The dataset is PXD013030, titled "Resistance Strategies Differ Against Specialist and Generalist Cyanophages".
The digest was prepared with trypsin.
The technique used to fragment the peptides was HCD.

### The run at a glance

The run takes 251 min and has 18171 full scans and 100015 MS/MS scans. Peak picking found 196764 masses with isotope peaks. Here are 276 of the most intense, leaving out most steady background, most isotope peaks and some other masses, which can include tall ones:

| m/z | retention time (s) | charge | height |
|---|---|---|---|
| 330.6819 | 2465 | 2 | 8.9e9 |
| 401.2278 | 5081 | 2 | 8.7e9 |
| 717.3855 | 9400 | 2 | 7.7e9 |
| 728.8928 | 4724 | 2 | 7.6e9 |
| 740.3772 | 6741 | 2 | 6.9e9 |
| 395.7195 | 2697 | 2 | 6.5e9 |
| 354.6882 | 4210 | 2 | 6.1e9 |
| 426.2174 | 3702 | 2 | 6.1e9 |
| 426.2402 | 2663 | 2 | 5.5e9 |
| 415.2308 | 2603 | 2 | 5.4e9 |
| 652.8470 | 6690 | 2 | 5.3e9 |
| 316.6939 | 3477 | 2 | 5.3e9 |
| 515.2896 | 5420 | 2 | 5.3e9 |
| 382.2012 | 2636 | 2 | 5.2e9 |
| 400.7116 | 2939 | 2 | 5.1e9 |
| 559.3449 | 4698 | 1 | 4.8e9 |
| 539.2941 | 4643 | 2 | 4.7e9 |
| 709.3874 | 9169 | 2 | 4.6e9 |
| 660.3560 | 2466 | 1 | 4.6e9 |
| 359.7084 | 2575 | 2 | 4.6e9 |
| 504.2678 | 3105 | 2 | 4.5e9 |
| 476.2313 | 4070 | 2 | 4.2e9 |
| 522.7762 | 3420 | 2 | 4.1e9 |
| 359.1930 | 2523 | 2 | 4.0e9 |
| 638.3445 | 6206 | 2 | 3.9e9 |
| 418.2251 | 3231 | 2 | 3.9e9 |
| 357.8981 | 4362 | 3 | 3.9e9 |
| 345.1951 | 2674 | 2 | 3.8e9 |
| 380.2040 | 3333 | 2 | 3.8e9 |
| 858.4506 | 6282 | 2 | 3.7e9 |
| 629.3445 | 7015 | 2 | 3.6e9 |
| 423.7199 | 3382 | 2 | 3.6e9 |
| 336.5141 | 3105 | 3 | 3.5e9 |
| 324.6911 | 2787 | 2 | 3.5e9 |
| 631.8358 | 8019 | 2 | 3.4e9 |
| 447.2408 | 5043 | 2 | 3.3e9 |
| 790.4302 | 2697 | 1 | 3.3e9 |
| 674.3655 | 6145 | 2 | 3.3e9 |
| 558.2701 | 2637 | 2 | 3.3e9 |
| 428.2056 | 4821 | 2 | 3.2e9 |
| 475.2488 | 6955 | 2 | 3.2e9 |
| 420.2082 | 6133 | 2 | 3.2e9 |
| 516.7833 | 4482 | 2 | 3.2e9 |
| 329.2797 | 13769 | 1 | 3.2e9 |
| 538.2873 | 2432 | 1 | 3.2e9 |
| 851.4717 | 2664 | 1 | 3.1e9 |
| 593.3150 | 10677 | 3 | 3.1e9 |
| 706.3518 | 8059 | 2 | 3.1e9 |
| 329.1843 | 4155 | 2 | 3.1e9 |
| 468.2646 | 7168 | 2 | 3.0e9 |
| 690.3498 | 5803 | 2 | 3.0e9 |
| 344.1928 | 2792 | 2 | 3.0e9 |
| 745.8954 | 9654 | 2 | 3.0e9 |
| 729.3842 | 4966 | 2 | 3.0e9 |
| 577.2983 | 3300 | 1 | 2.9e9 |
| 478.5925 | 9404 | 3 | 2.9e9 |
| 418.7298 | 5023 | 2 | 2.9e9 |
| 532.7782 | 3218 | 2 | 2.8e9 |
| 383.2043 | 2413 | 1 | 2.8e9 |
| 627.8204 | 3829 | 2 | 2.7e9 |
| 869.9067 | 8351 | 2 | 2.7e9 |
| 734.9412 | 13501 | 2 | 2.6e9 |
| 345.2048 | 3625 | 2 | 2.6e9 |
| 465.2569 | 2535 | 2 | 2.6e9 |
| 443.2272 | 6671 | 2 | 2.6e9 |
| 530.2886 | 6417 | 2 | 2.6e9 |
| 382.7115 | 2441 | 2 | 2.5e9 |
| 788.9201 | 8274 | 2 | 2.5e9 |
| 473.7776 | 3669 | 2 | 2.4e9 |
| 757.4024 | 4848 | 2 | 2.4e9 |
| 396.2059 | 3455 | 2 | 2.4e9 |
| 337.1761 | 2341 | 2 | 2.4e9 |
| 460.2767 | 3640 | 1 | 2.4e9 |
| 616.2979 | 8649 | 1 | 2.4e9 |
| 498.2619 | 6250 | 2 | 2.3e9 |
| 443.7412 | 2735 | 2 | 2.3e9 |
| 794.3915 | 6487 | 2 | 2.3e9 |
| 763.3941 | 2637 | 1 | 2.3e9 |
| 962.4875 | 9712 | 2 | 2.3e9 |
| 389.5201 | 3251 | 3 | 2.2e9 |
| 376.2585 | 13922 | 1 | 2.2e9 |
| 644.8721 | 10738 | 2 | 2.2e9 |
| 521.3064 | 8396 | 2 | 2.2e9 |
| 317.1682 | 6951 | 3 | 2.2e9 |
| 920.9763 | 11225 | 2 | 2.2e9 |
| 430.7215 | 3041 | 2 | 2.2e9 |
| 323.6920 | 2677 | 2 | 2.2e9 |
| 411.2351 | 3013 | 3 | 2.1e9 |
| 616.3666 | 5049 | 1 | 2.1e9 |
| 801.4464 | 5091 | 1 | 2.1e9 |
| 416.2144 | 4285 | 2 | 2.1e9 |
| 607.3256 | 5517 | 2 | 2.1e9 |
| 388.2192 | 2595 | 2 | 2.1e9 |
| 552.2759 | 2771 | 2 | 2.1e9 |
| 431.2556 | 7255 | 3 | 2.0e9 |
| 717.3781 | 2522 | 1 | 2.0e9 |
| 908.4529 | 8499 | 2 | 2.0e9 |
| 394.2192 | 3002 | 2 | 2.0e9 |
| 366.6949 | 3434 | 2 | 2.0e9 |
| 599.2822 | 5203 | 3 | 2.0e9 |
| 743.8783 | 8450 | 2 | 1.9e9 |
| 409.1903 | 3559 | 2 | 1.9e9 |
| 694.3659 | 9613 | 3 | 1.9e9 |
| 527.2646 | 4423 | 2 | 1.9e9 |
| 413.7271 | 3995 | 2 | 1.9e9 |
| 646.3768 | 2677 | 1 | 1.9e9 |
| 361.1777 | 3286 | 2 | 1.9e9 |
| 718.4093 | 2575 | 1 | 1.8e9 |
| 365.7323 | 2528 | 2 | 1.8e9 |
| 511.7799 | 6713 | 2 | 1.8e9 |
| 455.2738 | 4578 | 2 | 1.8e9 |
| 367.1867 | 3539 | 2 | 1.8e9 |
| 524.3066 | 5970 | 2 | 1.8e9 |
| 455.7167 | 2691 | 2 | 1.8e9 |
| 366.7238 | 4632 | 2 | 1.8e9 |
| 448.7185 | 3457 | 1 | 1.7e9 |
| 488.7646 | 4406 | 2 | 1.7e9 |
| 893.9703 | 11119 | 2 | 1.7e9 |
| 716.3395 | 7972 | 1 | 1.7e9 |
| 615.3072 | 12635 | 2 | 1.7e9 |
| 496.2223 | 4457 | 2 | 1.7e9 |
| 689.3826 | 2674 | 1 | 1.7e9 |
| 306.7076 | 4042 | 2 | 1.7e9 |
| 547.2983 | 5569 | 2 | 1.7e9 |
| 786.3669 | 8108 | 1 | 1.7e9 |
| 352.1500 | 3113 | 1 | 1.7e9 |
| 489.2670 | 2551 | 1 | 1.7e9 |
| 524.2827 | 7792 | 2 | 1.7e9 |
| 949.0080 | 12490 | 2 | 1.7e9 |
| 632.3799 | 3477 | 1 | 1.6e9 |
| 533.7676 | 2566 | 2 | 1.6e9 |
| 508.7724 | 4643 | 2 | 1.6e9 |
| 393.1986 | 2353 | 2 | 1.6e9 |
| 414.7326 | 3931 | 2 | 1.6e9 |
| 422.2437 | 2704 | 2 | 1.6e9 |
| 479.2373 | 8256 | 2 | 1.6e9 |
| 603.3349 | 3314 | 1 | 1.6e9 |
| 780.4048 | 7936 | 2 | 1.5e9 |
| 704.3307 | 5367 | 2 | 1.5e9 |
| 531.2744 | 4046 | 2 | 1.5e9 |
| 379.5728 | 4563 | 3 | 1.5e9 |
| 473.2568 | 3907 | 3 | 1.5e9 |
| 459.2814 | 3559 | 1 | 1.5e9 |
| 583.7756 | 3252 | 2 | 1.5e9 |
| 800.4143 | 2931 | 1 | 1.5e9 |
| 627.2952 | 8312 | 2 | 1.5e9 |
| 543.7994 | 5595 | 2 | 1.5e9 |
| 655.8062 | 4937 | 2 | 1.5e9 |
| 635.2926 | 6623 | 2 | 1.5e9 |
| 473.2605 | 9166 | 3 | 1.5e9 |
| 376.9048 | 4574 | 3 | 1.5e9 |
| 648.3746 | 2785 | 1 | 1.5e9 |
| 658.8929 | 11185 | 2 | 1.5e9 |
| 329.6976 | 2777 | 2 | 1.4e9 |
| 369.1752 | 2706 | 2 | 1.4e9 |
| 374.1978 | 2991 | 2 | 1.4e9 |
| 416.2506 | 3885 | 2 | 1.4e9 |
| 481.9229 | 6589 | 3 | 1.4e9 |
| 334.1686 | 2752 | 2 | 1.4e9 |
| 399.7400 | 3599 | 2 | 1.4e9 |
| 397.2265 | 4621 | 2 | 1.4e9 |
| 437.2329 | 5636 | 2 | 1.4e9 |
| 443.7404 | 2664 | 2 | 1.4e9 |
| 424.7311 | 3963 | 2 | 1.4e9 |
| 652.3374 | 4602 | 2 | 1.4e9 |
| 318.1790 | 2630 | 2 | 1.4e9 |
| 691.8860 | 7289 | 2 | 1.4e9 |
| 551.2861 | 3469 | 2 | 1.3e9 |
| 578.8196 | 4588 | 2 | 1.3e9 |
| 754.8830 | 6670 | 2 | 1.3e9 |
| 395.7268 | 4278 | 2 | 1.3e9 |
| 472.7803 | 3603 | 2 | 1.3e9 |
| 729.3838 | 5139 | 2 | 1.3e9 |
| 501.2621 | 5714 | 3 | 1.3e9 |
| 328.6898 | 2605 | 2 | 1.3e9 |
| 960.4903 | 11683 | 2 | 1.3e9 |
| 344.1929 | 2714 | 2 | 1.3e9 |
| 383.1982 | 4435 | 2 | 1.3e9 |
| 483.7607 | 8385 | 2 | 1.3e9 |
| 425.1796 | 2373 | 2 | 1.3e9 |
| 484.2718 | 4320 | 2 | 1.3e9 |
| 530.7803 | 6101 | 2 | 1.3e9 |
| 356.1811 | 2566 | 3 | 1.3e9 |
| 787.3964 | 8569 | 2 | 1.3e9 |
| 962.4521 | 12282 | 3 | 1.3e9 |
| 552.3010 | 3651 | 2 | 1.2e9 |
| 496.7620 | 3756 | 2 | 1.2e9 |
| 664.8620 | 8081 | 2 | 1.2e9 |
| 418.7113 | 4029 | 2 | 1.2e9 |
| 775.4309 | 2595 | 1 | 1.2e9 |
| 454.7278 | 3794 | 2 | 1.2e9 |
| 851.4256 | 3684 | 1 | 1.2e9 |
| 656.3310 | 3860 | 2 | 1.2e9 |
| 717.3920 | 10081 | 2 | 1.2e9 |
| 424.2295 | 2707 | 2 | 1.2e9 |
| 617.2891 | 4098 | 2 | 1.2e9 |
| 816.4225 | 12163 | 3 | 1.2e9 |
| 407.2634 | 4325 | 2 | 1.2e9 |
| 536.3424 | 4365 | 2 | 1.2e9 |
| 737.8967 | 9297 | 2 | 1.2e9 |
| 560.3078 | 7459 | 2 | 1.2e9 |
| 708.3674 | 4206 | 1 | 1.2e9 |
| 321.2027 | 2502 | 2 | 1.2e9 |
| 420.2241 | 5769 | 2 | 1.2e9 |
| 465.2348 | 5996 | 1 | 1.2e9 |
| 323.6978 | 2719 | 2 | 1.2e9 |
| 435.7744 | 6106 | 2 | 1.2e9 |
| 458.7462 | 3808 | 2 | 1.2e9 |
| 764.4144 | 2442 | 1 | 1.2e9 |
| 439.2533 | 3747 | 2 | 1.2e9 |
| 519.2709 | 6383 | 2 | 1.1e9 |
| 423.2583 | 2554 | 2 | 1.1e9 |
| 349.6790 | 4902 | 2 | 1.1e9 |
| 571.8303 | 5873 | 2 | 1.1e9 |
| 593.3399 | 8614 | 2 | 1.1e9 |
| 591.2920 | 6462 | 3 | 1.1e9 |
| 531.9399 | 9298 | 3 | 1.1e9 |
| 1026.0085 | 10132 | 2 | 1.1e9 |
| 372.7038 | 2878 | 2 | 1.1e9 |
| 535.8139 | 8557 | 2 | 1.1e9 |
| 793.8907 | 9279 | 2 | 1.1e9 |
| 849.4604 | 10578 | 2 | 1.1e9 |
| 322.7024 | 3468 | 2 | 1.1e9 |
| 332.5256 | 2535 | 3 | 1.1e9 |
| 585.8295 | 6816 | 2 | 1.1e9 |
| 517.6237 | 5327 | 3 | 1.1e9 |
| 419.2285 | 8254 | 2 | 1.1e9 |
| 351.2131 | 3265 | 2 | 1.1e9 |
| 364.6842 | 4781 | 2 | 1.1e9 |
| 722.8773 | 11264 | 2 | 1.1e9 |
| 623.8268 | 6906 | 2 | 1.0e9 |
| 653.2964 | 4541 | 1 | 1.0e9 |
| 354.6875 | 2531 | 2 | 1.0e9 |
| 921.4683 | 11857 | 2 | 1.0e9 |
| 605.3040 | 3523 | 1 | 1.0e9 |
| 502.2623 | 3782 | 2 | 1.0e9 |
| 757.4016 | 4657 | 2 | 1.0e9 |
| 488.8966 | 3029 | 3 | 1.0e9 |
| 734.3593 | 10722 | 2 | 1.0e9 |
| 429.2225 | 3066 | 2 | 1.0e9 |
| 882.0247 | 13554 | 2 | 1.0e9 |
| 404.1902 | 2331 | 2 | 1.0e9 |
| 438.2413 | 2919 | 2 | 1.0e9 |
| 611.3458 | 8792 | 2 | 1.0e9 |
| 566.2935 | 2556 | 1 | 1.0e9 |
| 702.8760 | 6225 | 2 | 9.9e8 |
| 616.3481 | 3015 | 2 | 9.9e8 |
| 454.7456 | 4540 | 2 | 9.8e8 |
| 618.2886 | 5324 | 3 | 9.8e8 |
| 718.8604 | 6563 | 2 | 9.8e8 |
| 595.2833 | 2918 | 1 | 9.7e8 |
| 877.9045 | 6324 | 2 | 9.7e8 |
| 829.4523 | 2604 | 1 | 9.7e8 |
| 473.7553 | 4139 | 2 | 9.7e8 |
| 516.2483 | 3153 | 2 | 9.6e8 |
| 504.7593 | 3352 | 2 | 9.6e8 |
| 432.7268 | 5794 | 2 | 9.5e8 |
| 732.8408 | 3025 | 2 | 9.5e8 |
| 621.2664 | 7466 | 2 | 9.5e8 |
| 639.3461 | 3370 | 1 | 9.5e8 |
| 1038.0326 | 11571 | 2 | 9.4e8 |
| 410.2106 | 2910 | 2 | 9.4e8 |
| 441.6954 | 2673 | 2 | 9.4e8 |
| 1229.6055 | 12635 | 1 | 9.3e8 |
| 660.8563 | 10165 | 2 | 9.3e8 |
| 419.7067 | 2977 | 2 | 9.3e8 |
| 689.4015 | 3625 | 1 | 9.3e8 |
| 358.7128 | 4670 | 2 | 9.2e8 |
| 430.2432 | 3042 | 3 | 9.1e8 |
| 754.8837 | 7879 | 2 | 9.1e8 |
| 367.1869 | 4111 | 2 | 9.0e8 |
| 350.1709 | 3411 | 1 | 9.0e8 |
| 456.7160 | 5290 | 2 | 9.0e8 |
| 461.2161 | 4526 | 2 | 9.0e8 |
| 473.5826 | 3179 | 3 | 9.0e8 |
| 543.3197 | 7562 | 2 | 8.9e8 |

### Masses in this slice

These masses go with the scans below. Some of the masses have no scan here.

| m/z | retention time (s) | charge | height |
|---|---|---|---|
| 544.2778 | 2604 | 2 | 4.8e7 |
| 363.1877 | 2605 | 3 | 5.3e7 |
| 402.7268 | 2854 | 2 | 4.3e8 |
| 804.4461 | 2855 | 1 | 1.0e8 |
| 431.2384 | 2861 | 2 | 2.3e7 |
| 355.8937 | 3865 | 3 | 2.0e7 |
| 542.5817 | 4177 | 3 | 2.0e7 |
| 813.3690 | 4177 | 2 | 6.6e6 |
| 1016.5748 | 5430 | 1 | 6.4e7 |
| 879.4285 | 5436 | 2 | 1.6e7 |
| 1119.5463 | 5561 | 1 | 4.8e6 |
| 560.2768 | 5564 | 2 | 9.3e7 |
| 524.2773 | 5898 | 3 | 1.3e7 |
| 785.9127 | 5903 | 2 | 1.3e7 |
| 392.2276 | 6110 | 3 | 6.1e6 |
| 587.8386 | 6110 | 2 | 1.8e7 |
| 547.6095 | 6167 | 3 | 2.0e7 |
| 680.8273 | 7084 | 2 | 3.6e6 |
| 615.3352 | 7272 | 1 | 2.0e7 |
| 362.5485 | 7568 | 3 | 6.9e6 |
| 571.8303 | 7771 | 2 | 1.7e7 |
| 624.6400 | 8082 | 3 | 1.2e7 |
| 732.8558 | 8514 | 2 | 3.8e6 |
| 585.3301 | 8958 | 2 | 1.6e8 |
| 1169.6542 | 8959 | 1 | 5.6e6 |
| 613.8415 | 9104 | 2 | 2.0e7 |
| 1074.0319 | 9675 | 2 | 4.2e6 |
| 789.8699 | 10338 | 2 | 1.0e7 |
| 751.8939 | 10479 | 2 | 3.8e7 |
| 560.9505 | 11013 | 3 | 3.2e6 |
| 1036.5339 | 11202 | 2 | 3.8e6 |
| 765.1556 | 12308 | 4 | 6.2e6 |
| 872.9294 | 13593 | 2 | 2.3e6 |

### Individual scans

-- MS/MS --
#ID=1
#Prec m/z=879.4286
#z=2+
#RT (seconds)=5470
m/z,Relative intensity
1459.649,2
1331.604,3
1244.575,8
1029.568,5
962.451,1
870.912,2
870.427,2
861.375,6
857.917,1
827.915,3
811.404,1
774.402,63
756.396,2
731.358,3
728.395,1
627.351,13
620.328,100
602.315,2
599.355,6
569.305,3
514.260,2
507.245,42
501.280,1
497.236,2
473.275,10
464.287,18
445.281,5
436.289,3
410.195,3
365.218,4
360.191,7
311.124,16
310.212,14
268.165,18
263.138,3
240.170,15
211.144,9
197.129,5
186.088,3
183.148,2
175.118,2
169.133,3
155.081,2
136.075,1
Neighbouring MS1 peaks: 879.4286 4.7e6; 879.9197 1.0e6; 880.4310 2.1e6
First choice: ANIGASPNASDAAEEVNK (confidence 65%)
Assignments:
186.088 b2
497.236 b6-NH3
514.260 b6
870.427 parent-H2O++
870.912 parent-NH3++
962.451 y9
1244.575 y12
1331.604 y13
1459.649 y15

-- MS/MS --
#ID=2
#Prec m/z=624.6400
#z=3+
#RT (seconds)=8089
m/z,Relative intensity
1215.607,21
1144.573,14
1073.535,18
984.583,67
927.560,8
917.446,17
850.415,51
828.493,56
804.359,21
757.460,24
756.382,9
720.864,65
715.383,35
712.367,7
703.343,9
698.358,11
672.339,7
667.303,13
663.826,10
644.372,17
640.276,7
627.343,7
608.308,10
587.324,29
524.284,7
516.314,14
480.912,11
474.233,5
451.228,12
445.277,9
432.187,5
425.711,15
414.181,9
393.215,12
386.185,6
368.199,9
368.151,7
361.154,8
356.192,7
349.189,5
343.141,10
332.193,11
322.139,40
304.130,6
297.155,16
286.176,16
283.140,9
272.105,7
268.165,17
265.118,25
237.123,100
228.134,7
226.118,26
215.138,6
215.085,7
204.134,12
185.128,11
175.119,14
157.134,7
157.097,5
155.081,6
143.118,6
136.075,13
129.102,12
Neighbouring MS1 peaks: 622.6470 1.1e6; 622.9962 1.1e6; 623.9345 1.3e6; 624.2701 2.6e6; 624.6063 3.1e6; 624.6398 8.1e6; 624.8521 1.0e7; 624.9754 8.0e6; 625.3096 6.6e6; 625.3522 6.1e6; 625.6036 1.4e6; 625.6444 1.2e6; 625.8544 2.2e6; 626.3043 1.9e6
First choice: AGMTAPQAAGVIHTDFER (confidence 99%)
Assignments:
175.119 y1
226.118 y3++
228.134 internal AGV
297.155 internal APQ
304.130 internal MTA
343.141 b4-H2O
361.154 b4
414.181 b5-H2O
432.187 b5
451.228 y3
524.284 internal PQAAGV
608.308 y11++
640.276 b7-NH3
663.826 y12-NH3++
667.303 y5
672.339 y12++
720.864 y13++
756.382 y14++
804.359 y6
917.446 y7
1073.535 y9
1144.573 y10
1215.607 y11

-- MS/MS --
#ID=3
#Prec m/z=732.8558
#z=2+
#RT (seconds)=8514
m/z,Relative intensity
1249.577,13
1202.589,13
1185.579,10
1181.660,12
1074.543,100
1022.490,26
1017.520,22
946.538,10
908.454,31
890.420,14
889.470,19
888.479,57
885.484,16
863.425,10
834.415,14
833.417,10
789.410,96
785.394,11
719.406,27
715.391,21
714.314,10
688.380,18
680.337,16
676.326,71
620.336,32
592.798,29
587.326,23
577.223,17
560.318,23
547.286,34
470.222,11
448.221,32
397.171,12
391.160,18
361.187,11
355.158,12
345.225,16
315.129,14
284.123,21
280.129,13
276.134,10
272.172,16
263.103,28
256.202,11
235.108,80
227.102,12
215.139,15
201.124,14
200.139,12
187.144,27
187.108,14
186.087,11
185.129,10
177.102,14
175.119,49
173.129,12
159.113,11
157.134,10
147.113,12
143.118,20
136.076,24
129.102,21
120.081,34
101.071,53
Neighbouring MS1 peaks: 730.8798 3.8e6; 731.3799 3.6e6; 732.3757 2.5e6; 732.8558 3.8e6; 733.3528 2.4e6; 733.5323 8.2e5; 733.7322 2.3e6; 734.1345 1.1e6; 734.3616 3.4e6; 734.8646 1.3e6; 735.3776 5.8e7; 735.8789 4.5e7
First choice: DFQGEVIEVSGER (confidence 99%)
Assignments:
101.071 imm(Q)
120.081 imm(F)
159.113 internal VS-CO
175.119 y1
186.087 internal QG
187.108 internal VS
235.108 a2
263.103 b2
276.134 internal FQ
315.129 internal QGE
361.187 y3
391.160 b3
547.286 y5
577.223 b5
592.798 y11-H2O++
676.326 y6
789.410 y7
888.479 y8
1017.520 y9
1074.543 y10
1185.579 y11-NH3

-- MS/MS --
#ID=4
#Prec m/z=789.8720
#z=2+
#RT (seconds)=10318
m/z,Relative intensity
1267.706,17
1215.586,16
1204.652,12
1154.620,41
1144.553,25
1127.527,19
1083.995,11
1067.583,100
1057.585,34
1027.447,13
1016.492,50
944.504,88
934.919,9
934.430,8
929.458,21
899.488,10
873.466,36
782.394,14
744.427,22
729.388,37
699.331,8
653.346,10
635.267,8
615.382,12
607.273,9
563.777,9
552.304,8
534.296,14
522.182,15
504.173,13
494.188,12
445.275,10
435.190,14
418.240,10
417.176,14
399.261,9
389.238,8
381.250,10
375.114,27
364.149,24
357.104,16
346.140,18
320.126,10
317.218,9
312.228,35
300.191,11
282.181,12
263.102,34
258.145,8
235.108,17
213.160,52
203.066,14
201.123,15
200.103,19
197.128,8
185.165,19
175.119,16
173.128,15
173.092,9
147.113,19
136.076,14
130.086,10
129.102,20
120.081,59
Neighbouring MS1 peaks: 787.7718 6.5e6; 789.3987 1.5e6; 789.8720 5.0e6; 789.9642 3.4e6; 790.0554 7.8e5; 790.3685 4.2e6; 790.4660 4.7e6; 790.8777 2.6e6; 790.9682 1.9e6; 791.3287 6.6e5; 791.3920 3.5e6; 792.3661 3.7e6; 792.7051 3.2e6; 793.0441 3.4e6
First choice: FDTAQSFETYLEK (confidence 99%)
Assignments:
120.081 imm(F)
129.102 y1-H2O
130.086 y1-NH3
136.076 imm(Y)
147.113 y1
235.108 a2
258.145 y2-H2O
263.102 b2
346.140 b3-H2O
364.149 b3
389.238 y3
417.176 b4-H2O
435.190 b4
534.296 y4-H2O
552.304 y4
563.777 y9-H2O++
653.346 y5
782.394 y6
929.458 y7
1016.492 y8
1027.447 b9
1127.527 y9-NH3
1144.553 y9
1215.586 y10
Probably mixed in: SDGDFLAEEAVQAVK/2 at m/z 789.89, with b2 203.066, y3 317.218, b4 375.114, y4 445.275, b5 522.182, y6 615.382, b6 635.267, y7 744.427, y8 873.466, y9 944.504, y10 1057.585, y11 1204.652

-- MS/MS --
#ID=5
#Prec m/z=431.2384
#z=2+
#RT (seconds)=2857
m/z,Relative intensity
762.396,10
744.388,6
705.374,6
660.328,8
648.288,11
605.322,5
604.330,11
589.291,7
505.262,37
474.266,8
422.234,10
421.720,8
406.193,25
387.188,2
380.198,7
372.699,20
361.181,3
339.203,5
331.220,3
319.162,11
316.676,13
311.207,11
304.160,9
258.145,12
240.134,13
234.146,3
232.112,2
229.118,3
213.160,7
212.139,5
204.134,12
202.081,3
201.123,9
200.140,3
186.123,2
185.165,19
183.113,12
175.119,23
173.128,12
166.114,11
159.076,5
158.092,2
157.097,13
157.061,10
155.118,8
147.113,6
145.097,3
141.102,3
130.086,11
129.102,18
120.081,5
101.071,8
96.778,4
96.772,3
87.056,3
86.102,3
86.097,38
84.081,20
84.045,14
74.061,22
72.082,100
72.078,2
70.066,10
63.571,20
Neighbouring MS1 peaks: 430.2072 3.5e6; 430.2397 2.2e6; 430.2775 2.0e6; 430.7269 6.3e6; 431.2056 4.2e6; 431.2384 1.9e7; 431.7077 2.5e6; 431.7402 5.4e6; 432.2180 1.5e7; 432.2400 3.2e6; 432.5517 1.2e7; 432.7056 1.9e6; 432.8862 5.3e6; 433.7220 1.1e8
First choice: VGTVVSD(+57.02)K (confidence 75%)
Assignments:
72.082 imm(V)
74.061 imm(T)
84.081 imm(K-NH3)
129.102 a2
130.086 y1-NH3
147.113 y1
157.097 b2
159.076 internal GT
173.128 internal TV-CO
183.113 internal TV-H2O
201.123 internal TV
240.134 b3-H2O
258.145 b3
319.162 y2
339.203 b4-H2O
372.699 y7-H2O++
406.193 y3
422.234 parent-H2O++
505.262 y4
604.330 y5
705.374 y6
744.388 y7-H2O
762.396 y7

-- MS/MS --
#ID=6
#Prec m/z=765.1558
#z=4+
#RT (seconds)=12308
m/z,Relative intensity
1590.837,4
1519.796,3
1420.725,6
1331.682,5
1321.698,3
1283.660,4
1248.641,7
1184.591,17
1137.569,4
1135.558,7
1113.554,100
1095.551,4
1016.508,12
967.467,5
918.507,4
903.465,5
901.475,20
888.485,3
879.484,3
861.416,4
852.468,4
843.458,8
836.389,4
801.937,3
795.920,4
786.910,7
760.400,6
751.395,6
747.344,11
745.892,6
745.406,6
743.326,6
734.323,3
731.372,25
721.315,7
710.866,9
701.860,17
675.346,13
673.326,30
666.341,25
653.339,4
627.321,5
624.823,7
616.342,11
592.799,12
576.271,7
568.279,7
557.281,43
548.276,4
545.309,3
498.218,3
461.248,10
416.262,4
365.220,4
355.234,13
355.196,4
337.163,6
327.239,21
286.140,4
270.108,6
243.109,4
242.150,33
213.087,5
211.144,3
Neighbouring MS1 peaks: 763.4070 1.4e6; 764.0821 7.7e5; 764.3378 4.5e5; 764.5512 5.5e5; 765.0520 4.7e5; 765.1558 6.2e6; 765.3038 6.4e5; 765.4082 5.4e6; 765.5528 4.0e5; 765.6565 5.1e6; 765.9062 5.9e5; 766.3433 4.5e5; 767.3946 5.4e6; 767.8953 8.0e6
First choice: AIGLPLFAAEGHGSPAITAVAPDGIDAEQLR (confidence 99%)
Assignments:
211.144 internal LP
213.087 internal PD
242.150 b3
270.108 internal PDG
286.140 internal DGI
327.239 a4
355.234 b4
416.262 y3
498.218 internal PDGID
545.309 y4
548.276 y10-H2O++
557.281 y10++
592.799 y11++
616.342 y5
731.372 y6
801.937 b17++
843.458 b18-H2O++
852.468 b18++
901.475 y8
1016.508 y9
1095.551 y10-H2O
1113.554 y10
1184.591 y11
1283.660 y12
1321.698 b14

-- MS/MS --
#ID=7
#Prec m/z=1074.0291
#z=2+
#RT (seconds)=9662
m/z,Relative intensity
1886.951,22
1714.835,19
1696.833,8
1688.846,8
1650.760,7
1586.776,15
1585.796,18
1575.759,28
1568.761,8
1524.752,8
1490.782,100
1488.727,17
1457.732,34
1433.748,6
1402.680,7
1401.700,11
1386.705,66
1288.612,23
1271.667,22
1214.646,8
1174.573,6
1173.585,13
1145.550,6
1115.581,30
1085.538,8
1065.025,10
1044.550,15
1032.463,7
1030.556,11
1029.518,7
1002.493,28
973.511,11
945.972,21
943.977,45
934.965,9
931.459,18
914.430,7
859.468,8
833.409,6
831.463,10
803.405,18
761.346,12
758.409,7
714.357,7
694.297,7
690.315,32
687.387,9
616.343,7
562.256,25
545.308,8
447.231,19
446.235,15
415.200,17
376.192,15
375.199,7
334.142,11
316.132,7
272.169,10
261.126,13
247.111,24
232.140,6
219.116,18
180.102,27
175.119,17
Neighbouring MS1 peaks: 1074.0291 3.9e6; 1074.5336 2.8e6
First choice: LM(+15.99)PTLSSLDEANTAAAVAAER (confidence 90%)
Assignments:
175.119 y1
261.126 b2
375.199 y3
446.235 y4
545.308 y5
616.343 y6
687.387 y7
758.409 y8
831.463 a8
859.468 b8
934.965 y19-H2O++
943.977 y19++
973.511 y10
1044.550 y11
1065.025 parent-H2O++
1085.538 b10-H2O
1173.585 y12
1174.573 b11
1288.612 b12
1401.700 y14
1488.727 y15
1575.759 y16
1688.846 y17
1886.951 y19

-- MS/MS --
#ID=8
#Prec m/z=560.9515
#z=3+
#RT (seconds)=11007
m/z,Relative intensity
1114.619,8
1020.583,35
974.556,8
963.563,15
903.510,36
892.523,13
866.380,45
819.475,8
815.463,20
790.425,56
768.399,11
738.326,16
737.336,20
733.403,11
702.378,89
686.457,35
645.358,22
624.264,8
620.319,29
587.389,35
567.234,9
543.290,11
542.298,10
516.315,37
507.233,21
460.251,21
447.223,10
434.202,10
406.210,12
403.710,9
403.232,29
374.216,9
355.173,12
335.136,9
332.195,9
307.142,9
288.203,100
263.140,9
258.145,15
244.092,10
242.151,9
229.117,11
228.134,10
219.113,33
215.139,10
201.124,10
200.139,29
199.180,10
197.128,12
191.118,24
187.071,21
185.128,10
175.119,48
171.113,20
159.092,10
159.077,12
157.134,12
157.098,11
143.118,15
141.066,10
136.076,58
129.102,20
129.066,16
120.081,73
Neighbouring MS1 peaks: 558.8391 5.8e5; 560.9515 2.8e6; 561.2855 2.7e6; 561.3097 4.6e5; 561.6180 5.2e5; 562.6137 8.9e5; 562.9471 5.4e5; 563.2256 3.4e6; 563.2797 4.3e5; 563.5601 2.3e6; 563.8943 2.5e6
First choice: GADWHGIELGELDLR (confidence 99%)
Assignments:
129.066 b2
159.092 imm(W)
175.119 y1
244.092 b3
288.203 y2
403.232 y3
516.315 y4
567.234 b5
645.358 y5
702.378 y6
737.336 b7
815.463 y7
866.380 b8
1114.619 y10

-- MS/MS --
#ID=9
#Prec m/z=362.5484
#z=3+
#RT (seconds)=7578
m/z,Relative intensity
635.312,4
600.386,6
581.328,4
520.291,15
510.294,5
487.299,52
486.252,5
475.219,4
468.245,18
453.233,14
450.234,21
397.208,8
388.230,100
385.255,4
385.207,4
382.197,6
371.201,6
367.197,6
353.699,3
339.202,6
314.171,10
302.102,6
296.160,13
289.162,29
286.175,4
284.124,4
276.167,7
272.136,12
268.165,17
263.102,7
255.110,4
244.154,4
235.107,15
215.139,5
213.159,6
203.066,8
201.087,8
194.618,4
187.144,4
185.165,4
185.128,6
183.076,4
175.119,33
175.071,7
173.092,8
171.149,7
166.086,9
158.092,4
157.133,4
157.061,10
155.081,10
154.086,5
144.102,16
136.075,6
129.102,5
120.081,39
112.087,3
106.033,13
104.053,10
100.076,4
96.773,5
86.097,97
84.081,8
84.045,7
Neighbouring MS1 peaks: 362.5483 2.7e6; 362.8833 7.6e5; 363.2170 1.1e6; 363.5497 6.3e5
First choice: EALATLVVNR (confidence 99%)
Assignments:
84.045 imm(E-H2O)
86.097 imm(L/I)
112.087 imm(R-NH3)
157.133 internal AL-CO
158.092 y1-NH3
173.092 a2
175.119 y1
183.076 b2-H2O
185.128 internal AL
185.165 internal LV-CO
187.144 internal TL-CO
194.618 y3++
201.087 b2
213.159 internal LV
215.139 internal TL
244.154 y4++
272.136 y2-NH3
286.175 a3
289.162 y2
296.160 b3-H2O
314.171 b3
367.197 b4-H2O
371.201 y3-NH3
385.207 b4
388.230 y3
468.245 b5-H2O
486.252 b5
487.299 y4
581.328 b6-H2O
600.386 y5

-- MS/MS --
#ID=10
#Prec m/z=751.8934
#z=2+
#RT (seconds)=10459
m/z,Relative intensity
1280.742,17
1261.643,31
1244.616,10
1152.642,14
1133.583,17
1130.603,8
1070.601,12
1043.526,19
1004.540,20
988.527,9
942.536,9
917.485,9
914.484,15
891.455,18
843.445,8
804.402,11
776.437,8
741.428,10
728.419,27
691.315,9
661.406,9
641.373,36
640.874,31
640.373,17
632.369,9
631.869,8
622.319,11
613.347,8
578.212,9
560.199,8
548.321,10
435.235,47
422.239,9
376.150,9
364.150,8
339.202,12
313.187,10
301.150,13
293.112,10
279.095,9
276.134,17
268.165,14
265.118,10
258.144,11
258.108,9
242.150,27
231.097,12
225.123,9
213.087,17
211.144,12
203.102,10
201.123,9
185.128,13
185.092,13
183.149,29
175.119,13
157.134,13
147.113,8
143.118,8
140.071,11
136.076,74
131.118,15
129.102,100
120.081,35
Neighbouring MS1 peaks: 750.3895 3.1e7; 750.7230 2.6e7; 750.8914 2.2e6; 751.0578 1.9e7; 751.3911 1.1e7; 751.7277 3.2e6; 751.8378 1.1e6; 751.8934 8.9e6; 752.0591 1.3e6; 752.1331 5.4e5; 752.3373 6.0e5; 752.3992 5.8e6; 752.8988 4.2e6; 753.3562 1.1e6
First choice: LQQELDDLLPYR (confidence 99%)
Assignments:
136.076 imm(Y)
175.119 y1
225.123 b2-NH3
242.150 b2
435.235 y3
548.321 y4
622.319 y10-H2O++
661.406 y5
776.437 y6
891.455 y7
1004.540 y8
1133.583 y9
1244.616 y10-NH3
1261.643 y10

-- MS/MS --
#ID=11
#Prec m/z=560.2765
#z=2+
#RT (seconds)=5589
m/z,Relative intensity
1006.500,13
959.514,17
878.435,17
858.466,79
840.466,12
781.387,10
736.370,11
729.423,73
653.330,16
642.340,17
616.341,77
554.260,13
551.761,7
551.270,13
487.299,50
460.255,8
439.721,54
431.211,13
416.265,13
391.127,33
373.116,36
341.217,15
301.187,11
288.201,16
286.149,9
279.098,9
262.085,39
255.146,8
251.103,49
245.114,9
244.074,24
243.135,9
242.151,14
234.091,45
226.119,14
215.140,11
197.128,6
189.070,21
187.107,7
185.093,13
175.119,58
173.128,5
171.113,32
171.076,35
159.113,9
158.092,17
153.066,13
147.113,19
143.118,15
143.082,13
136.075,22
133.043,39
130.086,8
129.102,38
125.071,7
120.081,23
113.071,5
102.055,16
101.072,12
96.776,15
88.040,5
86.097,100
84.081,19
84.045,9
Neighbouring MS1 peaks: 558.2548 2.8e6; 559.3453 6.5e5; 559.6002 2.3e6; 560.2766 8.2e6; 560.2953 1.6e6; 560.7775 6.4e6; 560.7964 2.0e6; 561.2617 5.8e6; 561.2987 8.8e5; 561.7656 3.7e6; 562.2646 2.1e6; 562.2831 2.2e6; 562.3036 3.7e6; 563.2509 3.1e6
First choice: C(+57.02)TELEAQLR (confidence 99%)
Assignments:
84.045 imm(E-H2O)
86.097 imm(L/I)
101.072 imm(Q)
102.055 imm(E)
133.043 a1
158.092 y1-NH3
175.119 y1
215.140 internal EL-CO
234.091 a2
242.151 internal QL
243.135 internal EL
244.074 b2-H2O
262.085 b2
288.201 y2
373.116 b3-H2O
391.127 b3
416.265 y3
487.299 y4
551.270 parent-H2O++
551.761 parent-NH3++
616.341 y5
729.423 y6
858.466 y7
959.514 y8

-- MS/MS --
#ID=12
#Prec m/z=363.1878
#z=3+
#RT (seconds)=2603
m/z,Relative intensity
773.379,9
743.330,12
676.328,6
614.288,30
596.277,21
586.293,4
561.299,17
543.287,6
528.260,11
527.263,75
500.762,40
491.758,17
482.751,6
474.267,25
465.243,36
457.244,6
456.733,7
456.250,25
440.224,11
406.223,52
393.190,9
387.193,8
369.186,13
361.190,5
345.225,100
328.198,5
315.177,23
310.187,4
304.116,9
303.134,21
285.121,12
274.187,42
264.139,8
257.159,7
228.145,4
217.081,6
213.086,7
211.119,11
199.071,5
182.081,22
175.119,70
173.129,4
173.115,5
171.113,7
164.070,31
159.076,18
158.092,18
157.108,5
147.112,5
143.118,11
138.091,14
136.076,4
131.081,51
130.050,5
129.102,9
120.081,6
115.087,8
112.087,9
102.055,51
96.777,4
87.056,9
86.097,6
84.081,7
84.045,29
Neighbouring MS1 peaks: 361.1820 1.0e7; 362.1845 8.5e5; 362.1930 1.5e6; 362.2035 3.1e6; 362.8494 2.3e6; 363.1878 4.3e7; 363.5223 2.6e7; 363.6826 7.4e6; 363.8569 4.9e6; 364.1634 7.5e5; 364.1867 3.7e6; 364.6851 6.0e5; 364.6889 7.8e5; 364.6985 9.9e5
First choice: SARPDSEAVR (confidence 99%)
Assignments:
84.045 imm(E-H2O)
102.055 imm(E)
112.087 imm(R-NH3)
131.081 a2
143.118 internal AV-CO
157.108 y1-H2O
158.092 b3++
159.076 b2
171.113 internal AV
173.115 y3++
175.119 y1
199.071 internal SE-H2O
213.086 internal PD
217.081 internal SE
228.145 internal AR
257.159 y2-NH3
274.187 y2
315.177 b3
328.198 y3-NH3
345.225 y3
369.186 internal RPD
387.193 y7++
440.224 internal ARPD
456.733 y8-NH3++
457.244 y4-NH3
465.243 y8++
474.267 y4
491.758 y9-H2O++
500.762 y9++
543.287 y5-H2O
561.299 y5
586.293 a6
596.277 b6-H2O
614.288 b6
676.328 y6
743.330 b7
773.379 y7

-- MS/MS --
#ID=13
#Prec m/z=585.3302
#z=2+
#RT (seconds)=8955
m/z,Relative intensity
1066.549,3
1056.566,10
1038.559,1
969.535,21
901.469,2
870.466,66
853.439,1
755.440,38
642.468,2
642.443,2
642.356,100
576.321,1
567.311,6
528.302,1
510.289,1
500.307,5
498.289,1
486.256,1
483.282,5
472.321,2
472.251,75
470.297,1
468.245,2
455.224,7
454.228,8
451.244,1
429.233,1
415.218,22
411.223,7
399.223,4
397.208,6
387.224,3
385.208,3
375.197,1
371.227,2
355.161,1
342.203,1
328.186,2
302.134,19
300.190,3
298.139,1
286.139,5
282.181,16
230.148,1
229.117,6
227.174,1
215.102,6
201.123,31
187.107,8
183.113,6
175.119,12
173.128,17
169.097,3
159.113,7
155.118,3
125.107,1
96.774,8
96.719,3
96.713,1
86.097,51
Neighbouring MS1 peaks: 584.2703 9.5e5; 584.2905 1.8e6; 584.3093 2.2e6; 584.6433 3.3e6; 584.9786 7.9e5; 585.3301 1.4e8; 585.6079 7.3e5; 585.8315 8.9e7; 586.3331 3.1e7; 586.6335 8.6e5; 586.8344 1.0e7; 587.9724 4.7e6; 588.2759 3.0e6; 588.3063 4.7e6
First choice: LSVDLGLPAER (confidence 99%)
Assignments:
86.097 imm(L/I)
159.113 internal SV-CO
169.097 internal PA
173.128 a2
175.119 y1
183.113 b2-H2O
187.107 internal SV
201.123 b2
215.102 internal VD
229.117 internal DL
282.181 b3-H2O
286.139 internal DLG
298.139 internal PAE
300.190 b3
302.134 internal SVD
328.186 internal VDL
375.197 y3
385.208 internal VDLG
387.224 a4
397.208 b4-H2O
399.223 internal DLGL
411.223 internal LPAE
415.218 b4
455.224 y4-NH3
472.251 y4
500.307 a5
510.289 b5-H2O
528.302 b5
567.311 b6-H2O
576.321 parent-H2O++
642.356 y6
755.440 y7
853.439 y8-NH3
870.466 y8
969.535 y9
1038.559 y10-H2O
1056.566 y10

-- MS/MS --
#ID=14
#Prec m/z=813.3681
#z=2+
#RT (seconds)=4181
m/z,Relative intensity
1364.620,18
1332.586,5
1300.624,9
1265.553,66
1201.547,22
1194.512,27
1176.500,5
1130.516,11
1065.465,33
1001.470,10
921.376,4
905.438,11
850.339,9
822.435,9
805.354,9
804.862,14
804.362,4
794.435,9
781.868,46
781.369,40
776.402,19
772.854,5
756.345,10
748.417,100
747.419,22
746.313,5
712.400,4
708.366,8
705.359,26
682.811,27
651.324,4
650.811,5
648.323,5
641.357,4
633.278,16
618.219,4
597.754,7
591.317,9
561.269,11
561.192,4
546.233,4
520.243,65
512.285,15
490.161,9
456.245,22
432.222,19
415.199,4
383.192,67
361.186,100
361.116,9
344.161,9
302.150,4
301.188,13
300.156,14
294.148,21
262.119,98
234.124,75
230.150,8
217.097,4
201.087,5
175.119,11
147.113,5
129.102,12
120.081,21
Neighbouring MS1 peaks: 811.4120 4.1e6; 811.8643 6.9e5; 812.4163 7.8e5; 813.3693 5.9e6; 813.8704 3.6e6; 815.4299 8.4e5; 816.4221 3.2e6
First choice: NFVAEC(+57.02)EAGKPEM(+15.99)K (confidence 99%)
Assignments:
120.081 imm(F)
129.102 y1-H2O
147.113 y1
201.087 internal AE
230.150 y2-CH4SO
234.124 a2
262.119 b2
294.148 y2
300.156 internal VAE
344.161 b3-NH3
361.116 internal AEC(+57.02)
361.186 b3
415.199 b4-NH3
432.222 b4
456.245 y4-CH4SO
490.161 internal AEC(+57.02)E
520.243 y4
561.269 b5
597.754 y10++
633.278 y11++
641.357 y6-CH4SO
650.811 y12-CH4SO++
682.811 y12++
705.359 y6
712.400 y7-CH4SO
756.345 y13++
776.402 y7
781.369 parent-CH4SO++
781.868 parent-CH4SO++ M+1
804.362 parent-H2O++
804.862 parent-NH3++
850.339 b7
905.438 y8
921.376 b8
1001.470 y9-CH4SO
1065.465 y9
1130.516 y10-CH4SO
1176.500 y10-H2O
1194.512 y10
1201.547 y11-CH4SO
1265.553 y11
1300.624 y12-CH4SO
1332.586 b12
1364.620 y12

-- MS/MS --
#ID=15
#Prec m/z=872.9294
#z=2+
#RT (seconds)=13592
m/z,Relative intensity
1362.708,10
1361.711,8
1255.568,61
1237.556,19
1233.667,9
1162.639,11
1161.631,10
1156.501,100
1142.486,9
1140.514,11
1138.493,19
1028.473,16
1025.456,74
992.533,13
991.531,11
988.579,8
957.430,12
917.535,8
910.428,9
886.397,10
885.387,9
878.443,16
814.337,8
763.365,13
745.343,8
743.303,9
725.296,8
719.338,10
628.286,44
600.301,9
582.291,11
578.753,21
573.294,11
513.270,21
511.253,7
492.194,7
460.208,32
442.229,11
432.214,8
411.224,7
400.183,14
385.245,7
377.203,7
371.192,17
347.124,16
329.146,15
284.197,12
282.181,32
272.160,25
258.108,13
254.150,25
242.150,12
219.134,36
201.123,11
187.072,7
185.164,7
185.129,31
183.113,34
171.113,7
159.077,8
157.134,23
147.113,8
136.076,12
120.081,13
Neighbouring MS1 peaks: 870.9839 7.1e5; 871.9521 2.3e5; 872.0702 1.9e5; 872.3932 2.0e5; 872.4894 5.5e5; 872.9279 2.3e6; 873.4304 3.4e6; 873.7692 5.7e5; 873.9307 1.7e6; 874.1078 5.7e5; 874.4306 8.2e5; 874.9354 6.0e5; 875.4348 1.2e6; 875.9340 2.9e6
First choice: IAGEAASYFDMVISAIS (confidence 99%)
Assignments:
120.081 imm(F)
136.076 imm(Y)
157.134 a2
159.077 internal AS
185.129 b2
187.072 internal GE
201.123 y2-H2O
219.134 y2
242.150 b3
258.108 internal AGE
272.160 y3-H2O
329.146 internal AGEA
371.192 b4
377.203 y4
385.245 internal ISAI
442.229 b5
513.270 b6
582.291 b7-H2O
600.301 b7
745.343 b8-H2O
763.365 b8
910.428 b9
1025.456 b10
1138.493 b11-H2O
1156.501 b11
1237.556 b12-H2O
1255.568 b12

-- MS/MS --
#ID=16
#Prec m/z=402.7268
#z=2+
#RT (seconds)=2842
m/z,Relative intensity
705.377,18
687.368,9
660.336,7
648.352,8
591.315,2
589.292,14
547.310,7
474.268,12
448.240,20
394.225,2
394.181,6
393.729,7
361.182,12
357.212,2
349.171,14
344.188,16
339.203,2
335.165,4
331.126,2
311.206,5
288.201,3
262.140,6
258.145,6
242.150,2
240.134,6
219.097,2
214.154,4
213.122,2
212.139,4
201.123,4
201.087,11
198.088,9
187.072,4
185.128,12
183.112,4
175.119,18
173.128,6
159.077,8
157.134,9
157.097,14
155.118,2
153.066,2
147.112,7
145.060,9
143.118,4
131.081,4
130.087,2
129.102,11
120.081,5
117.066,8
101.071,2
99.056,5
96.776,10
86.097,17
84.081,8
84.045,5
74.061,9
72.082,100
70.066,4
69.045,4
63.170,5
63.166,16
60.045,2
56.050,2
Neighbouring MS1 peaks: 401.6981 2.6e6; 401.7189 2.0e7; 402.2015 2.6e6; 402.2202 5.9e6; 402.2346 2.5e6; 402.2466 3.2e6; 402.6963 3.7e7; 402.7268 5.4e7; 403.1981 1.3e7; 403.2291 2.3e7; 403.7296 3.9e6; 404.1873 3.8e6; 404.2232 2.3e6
First choice: VGTVVSDK (confidence 99%)
Assignments:
60.045 imm(S)
72.082 imm(V)
74.061 imm(T)
84.081 imm(K-NH3)
129.102 a2
130.087 y1-NH3
131.081 internal GT-CO
147.112 y1
157.097 b2
159.077 internal GT
173.128 internal TV-CO
183.112 internal TV-H2O
201.123 internal TV
240.134 b3-H2O
258.145 b3
262.140 y2
339.203 b4-H2O
344.188 y7-H2O++
349.171 y3
357.212 b4
448.240 y4
547.310 y5
648.352 y6
687.368 y7-H2O
705.377 y7

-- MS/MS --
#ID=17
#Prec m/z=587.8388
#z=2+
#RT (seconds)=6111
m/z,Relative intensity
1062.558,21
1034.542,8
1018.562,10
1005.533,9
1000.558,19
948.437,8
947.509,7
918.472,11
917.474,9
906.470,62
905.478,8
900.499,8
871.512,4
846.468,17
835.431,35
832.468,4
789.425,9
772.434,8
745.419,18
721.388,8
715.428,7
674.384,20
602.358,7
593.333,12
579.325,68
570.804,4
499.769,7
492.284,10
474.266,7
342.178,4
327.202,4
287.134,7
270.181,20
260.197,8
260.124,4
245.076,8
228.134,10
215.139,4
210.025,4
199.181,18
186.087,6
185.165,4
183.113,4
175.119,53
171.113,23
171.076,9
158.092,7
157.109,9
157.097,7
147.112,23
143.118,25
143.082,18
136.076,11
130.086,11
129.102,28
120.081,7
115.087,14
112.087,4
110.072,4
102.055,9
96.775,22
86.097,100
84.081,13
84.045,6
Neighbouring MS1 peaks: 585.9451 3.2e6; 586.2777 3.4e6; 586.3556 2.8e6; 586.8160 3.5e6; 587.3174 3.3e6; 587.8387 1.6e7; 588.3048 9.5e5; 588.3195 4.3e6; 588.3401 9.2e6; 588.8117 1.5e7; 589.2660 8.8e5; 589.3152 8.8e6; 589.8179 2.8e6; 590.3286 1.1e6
First choice: RIFQGIGVER (confidence 99%)
Assignments:
84.045 imm(E-H2O)
86.097 imm(L/I)
102.055 imm(E)
112.087 imm(R-NH3)
120.081 imm(F)
157.109 y1-H2O
158.092 y1-NH3
175.119 y1
228.134 internal GIG
270.181 internal IGV
287.134 y2-NH3
327.202 internal GIGV
579.325 parent-NH3++
715.428 b6
772.434 b7
871.512 b8
905.478 y8
1000.558 b9
1018.562 y9
Probably mixed in: AASTTASLLEGR/2 at m/z 588.82, with b2 143.082, y4 474.266, y6 674.384, y7 745.419, y8 846.468, y9 947.509, y10 1034.542

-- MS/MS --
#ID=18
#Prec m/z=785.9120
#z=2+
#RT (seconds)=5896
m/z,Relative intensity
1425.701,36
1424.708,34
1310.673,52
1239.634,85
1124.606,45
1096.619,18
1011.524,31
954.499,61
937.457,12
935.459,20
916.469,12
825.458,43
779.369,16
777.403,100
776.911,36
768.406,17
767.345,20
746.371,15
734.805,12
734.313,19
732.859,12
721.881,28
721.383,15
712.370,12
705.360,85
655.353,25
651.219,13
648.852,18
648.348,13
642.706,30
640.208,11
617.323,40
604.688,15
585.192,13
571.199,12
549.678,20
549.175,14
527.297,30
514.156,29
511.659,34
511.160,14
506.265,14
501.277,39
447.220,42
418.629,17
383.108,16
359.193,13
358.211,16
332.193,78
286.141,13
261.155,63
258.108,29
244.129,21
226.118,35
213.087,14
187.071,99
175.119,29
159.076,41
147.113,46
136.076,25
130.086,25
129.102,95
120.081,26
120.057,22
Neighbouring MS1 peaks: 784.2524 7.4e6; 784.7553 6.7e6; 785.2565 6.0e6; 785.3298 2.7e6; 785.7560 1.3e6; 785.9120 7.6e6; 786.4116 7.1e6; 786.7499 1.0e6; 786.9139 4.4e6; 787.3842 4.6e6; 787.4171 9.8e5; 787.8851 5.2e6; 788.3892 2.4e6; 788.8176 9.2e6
First choice: RQIEQGLEGLDANK (confidence 99%)
Assignments:
129.102 y1-H2O
130.086 y1-NH3
147.113 y1
159.076 internal EG-CO
187.071 internal EG
244.129 y2-NH3
258.108 internal EQ
261.155 y2
286.141 internal GLD
332.193 y3
447.220 y4
506.265 b9++
527.297 b4
617.323 y6
655.353 b5
712.370 b6
746.371 y7
776.911 parent-H2O++
777.403 parent-NH3++
825.458 b7
916.469 y9
954.499 b8
1011.524 b9
1096.619 a10
1124.606 b10
1239.634 b11
1310.673 b12
1424.708 b13
1425.701 b13 M+1

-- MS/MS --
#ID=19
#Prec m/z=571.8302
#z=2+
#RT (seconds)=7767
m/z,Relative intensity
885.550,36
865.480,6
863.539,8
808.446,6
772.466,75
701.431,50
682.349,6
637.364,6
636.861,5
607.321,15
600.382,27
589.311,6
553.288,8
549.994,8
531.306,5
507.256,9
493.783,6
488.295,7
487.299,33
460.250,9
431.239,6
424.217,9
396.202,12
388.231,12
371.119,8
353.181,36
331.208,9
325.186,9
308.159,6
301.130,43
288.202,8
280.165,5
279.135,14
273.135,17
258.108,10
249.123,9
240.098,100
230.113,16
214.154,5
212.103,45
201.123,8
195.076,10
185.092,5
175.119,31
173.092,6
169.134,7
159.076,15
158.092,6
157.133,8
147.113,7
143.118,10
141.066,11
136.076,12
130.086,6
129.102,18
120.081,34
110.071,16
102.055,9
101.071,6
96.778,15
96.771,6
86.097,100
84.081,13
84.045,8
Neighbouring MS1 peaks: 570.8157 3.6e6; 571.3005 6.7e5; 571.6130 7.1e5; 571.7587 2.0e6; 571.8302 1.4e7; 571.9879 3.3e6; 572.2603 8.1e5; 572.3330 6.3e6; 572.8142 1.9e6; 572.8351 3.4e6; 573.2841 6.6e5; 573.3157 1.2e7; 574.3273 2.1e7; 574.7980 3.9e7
First choice: E(+57.02)ALATLVVNR (confidence 40%) / (+57.02)-EALATLVVNR (confidence 10%)
These differ only in where the modification sits.
Assignments for the leading candidate:
86.097 imm(L/I)
158.092 y1-NH3
159.076 a1
173.092 internal AT
175.119 y1
230.113 a2
240.098 b2-H2O
258.108 b2
353.181 b3-H2O
388.231 y3
424.217 b4-H2O
487.299 y4
600.382 y5
701.431 y6
772.466 y7
885.550 y8

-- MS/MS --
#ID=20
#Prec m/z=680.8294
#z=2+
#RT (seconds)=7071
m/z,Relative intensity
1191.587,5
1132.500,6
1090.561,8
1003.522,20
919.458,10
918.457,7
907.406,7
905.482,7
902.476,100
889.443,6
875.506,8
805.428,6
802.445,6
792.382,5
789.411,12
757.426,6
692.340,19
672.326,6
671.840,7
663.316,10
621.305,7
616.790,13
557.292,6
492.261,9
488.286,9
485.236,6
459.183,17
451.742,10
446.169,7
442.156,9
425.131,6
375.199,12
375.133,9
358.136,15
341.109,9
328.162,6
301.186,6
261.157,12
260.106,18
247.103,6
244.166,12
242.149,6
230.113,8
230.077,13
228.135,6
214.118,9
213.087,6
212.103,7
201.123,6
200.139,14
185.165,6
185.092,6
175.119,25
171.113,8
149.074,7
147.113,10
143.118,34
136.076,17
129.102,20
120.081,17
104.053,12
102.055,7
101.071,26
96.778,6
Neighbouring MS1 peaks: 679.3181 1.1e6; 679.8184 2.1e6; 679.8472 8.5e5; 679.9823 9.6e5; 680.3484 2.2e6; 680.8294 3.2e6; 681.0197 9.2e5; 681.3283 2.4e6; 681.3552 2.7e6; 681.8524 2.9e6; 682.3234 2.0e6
First choice: DNQTPIAEMSVR (confidence 99%)
Assignments:
101.071 imm(Q)
102.055 imm(E)
104.053 imm(M)
175.119 y1
230.077 b2
341.109 b3-NH3
358.136 b3
442.156 b4-NH3
451.742 y8++
459.183 b4
492.261 y4
557.292 y10-H2O++
621.305 y5
692.340 y6
805.428 y7
902.476 y8
1003.522 y9

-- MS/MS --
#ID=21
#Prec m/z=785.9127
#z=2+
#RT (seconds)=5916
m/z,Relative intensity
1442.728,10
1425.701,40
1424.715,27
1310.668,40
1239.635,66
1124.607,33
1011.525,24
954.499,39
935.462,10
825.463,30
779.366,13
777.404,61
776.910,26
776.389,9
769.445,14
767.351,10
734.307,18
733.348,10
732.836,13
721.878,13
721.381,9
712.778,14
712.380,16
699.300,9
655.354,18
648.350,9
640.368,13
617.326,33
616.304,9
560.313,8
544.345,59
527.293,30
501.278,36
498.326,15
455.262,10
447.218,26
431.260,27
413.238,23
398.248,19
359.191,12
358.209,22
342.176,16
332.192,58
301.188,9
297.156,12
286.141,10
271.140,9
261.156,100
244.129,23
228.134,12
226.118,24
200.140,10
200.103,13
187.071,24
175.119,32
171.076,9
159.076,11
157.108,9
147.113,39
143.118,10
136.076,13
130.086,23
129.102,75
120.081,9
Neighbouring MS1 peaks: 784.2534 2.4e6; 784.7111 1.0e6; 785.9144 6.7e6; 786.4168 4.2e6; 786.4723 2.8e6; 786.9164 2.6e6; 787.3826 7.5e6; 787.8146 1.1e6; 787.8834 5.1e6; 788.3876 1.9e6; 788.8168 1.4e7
Same precursor as scan 18 and at about the same time. Shared peaks include that scan's b11, b12, b13, y1, y2, y3, y4 and y6.
First choice: RQIEQGLEGLDANK (confidence 99%)
Assignments:
129.102 y1-H2O
130.086 y1-NH3
147.113 y1
159.076 internal EG-CO
187.071 internal EG
244.129 y2-NH3
261.156 y2
286.141 internal GLD
332.192 y3
398.248 b3
413.238 b7++
447.218 y4
527.293 b4
560.313 y5
617.326 y6
655.354 b5
712.380 b6
776.910 parent-H2O++
777.404 parent-NH3++
825.463 b7
954.499 b8
1011.525 b9
1124.607 b10
1239.635 b11
1310.668 b12
1424.715 b13

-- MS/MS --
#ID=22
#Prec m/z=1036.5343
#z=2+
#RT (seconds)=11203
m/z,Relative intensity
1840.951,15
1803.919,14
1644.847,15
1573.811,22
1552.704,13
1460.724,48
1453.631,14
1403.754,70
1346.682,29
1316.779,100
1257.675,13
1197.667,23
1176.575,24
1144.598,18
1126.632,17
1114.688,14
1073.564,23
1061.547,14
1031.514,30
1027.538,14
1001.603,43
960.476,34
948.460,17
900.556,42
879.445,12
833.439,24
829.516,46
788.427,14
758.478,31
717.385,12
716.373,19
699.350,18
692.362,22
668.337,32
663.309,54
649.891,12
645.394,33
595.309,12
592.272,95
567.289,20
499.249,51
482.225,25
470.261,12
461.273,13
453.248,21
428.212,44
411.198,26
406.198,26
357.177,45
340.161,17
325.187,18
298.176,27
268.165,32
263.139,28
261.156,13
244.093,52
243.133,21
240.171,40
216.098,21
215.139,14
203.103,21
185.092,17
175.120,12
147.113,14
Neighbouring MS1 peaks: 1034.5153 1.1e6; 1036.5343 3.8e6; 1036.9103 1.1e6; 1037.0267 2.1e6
First choice: (+57.02)-GEIAAINGLDLDGSDLSLNK (confidence 50%) / GE(+57.02)IAAINGLDLDGSDLSLNK (confidence 20%)
These differ only in where the modification sits.
Assignments for the leading candidate:
147.113 y1
216.098 a2
244.093 b2
261.156 y2
357.177 b3
428.212 b4
461.273 y4
499.249 b5
833.439 y8
948.460 y9
1061.547 y10
1176.575 y11
1346.682 y13
1460.724 y14
1573.811 y15
1644.847 y16

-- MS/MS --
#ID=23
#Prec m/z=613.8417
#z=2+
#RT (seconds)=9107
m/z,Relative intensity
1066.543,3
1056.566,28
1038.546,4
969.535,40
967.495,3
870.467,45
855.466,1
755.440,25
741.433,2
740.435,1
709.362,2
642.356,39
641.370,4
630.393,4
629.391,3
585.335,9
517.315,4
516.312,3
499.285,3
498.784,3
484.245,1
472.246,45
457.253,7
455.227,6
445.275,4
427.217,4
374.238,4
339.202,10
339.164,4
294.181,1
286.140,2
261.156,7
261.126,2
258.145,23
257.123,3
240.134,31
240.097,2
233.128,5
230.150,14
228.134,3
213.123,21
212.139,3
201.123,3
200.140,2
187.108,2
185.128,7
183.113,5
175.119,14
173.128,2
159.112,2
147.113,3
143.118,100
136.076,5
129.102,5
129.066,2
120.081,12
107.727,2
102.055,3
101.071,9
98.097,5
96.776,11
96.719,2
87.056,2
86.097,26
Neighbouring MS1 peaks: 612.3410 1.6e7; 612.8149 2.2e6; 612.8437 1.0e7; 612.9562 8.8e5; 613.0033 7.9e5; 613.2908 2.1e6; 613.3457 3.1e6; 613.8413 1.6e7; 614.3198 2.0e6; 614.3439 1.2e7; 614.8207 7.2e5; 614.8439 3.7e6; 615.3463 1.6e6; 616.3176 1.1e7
Relative to scan 13, this peptide measures about 57.02 Da heavier. Shared peaks include scan 13's y1, y8, y9 and y10. Shifted by that mass: that scan's b2 to 258.145.
First choice: (+57.02)-LSVDLGLPAER (confidence 85%)
Assignments:
86.097 imm(L/I)
102.055 imm(E)
143.118 a1
159.112 internal SV-CO
175.119 y1
187.108 internal SV
230.150 a2
240.134 b2-H2O
258.145 b2
286.140 internal DLG
339.202 b3-H2O
455.227 y4-NH3
870.467 y8
969.535 y9
1038.546 y10-H2O
1056.566 y10

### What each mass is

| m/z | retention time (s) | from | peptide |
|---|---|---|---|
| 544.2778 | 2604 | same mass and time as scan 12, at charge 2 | SARPDSEAVR |
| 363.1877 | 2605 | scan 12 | SARPDSEAVR |
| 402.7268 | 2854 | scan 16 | VGTVVSDK |
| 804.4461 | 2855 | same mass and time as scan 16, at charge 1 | VGTVVSDK |
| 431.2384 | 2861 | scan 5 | VGTVVSD(+57.02)K (uncertain) |
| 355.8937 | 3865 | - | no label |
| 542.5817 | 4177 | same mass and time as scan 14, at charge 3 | NFVAEC(+57.02)EAGKPEM(+15.99)K |
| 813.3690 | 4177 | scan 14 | NFVAEC(+57.02)EAGKPEM(+15.99)K |
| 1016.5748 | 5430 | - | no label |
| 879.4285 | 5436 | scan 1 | ANIGASPNASDAAEEVNK (uncertain) |
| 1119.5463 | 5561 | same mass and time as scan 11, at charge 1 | C(+57.02)TELEAQLR |
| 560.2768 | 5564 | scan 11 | C(+57.02)TELEAQLR |
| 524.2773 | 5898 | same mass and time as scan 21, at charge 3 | RQIEQGLEGLDANK |
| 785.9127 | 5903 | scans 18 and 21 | RQIEQGLEGLDANK |
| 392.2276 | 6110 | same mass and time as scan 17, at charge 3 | RIFQGIGVER |
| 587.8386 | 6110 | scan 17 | RIFQGIGVER |
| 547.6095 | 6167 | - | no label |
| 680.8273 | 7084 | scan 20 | DNQTPIAEMSVR |
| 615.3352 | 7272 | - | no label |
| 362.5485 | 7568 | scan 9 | EALATLVVNR |
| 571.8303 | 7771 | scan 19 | E(+57.02)ALATLVVNR (only a guess) |
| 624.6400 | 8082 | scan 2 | AGMTAPQAAGVIHTDFER |
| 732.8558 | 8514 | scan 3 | DFQGEVIEVSGER |
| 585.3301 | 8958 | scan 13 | LSVDLGLPAER |
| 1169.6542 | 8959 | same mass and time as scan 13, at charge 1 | LSVDLGLPAER |
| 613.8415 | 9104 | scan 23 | (+57.02)-LSVDLGLPAER |
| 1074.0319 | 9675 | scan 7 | LM(+15.99)PTLSSLDEANTAAAVAAER |
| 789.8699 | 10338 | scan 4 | FDTAQSFETYLEK |
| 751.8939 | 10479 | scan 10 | LQQELDDLLPYR |
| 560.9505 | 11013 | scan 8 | GADWHGIELGELDLR |
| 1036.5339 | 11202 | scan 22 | (+57.02)-GEIAAINGLDLDGSDLSLNK (only a guess) |
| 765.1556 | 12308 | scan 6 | AIGLPLFAAEGHGSPAITAVAPDGIDAEQLR |
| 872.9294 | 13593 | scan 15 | IAGEAASYFDMVISAIS |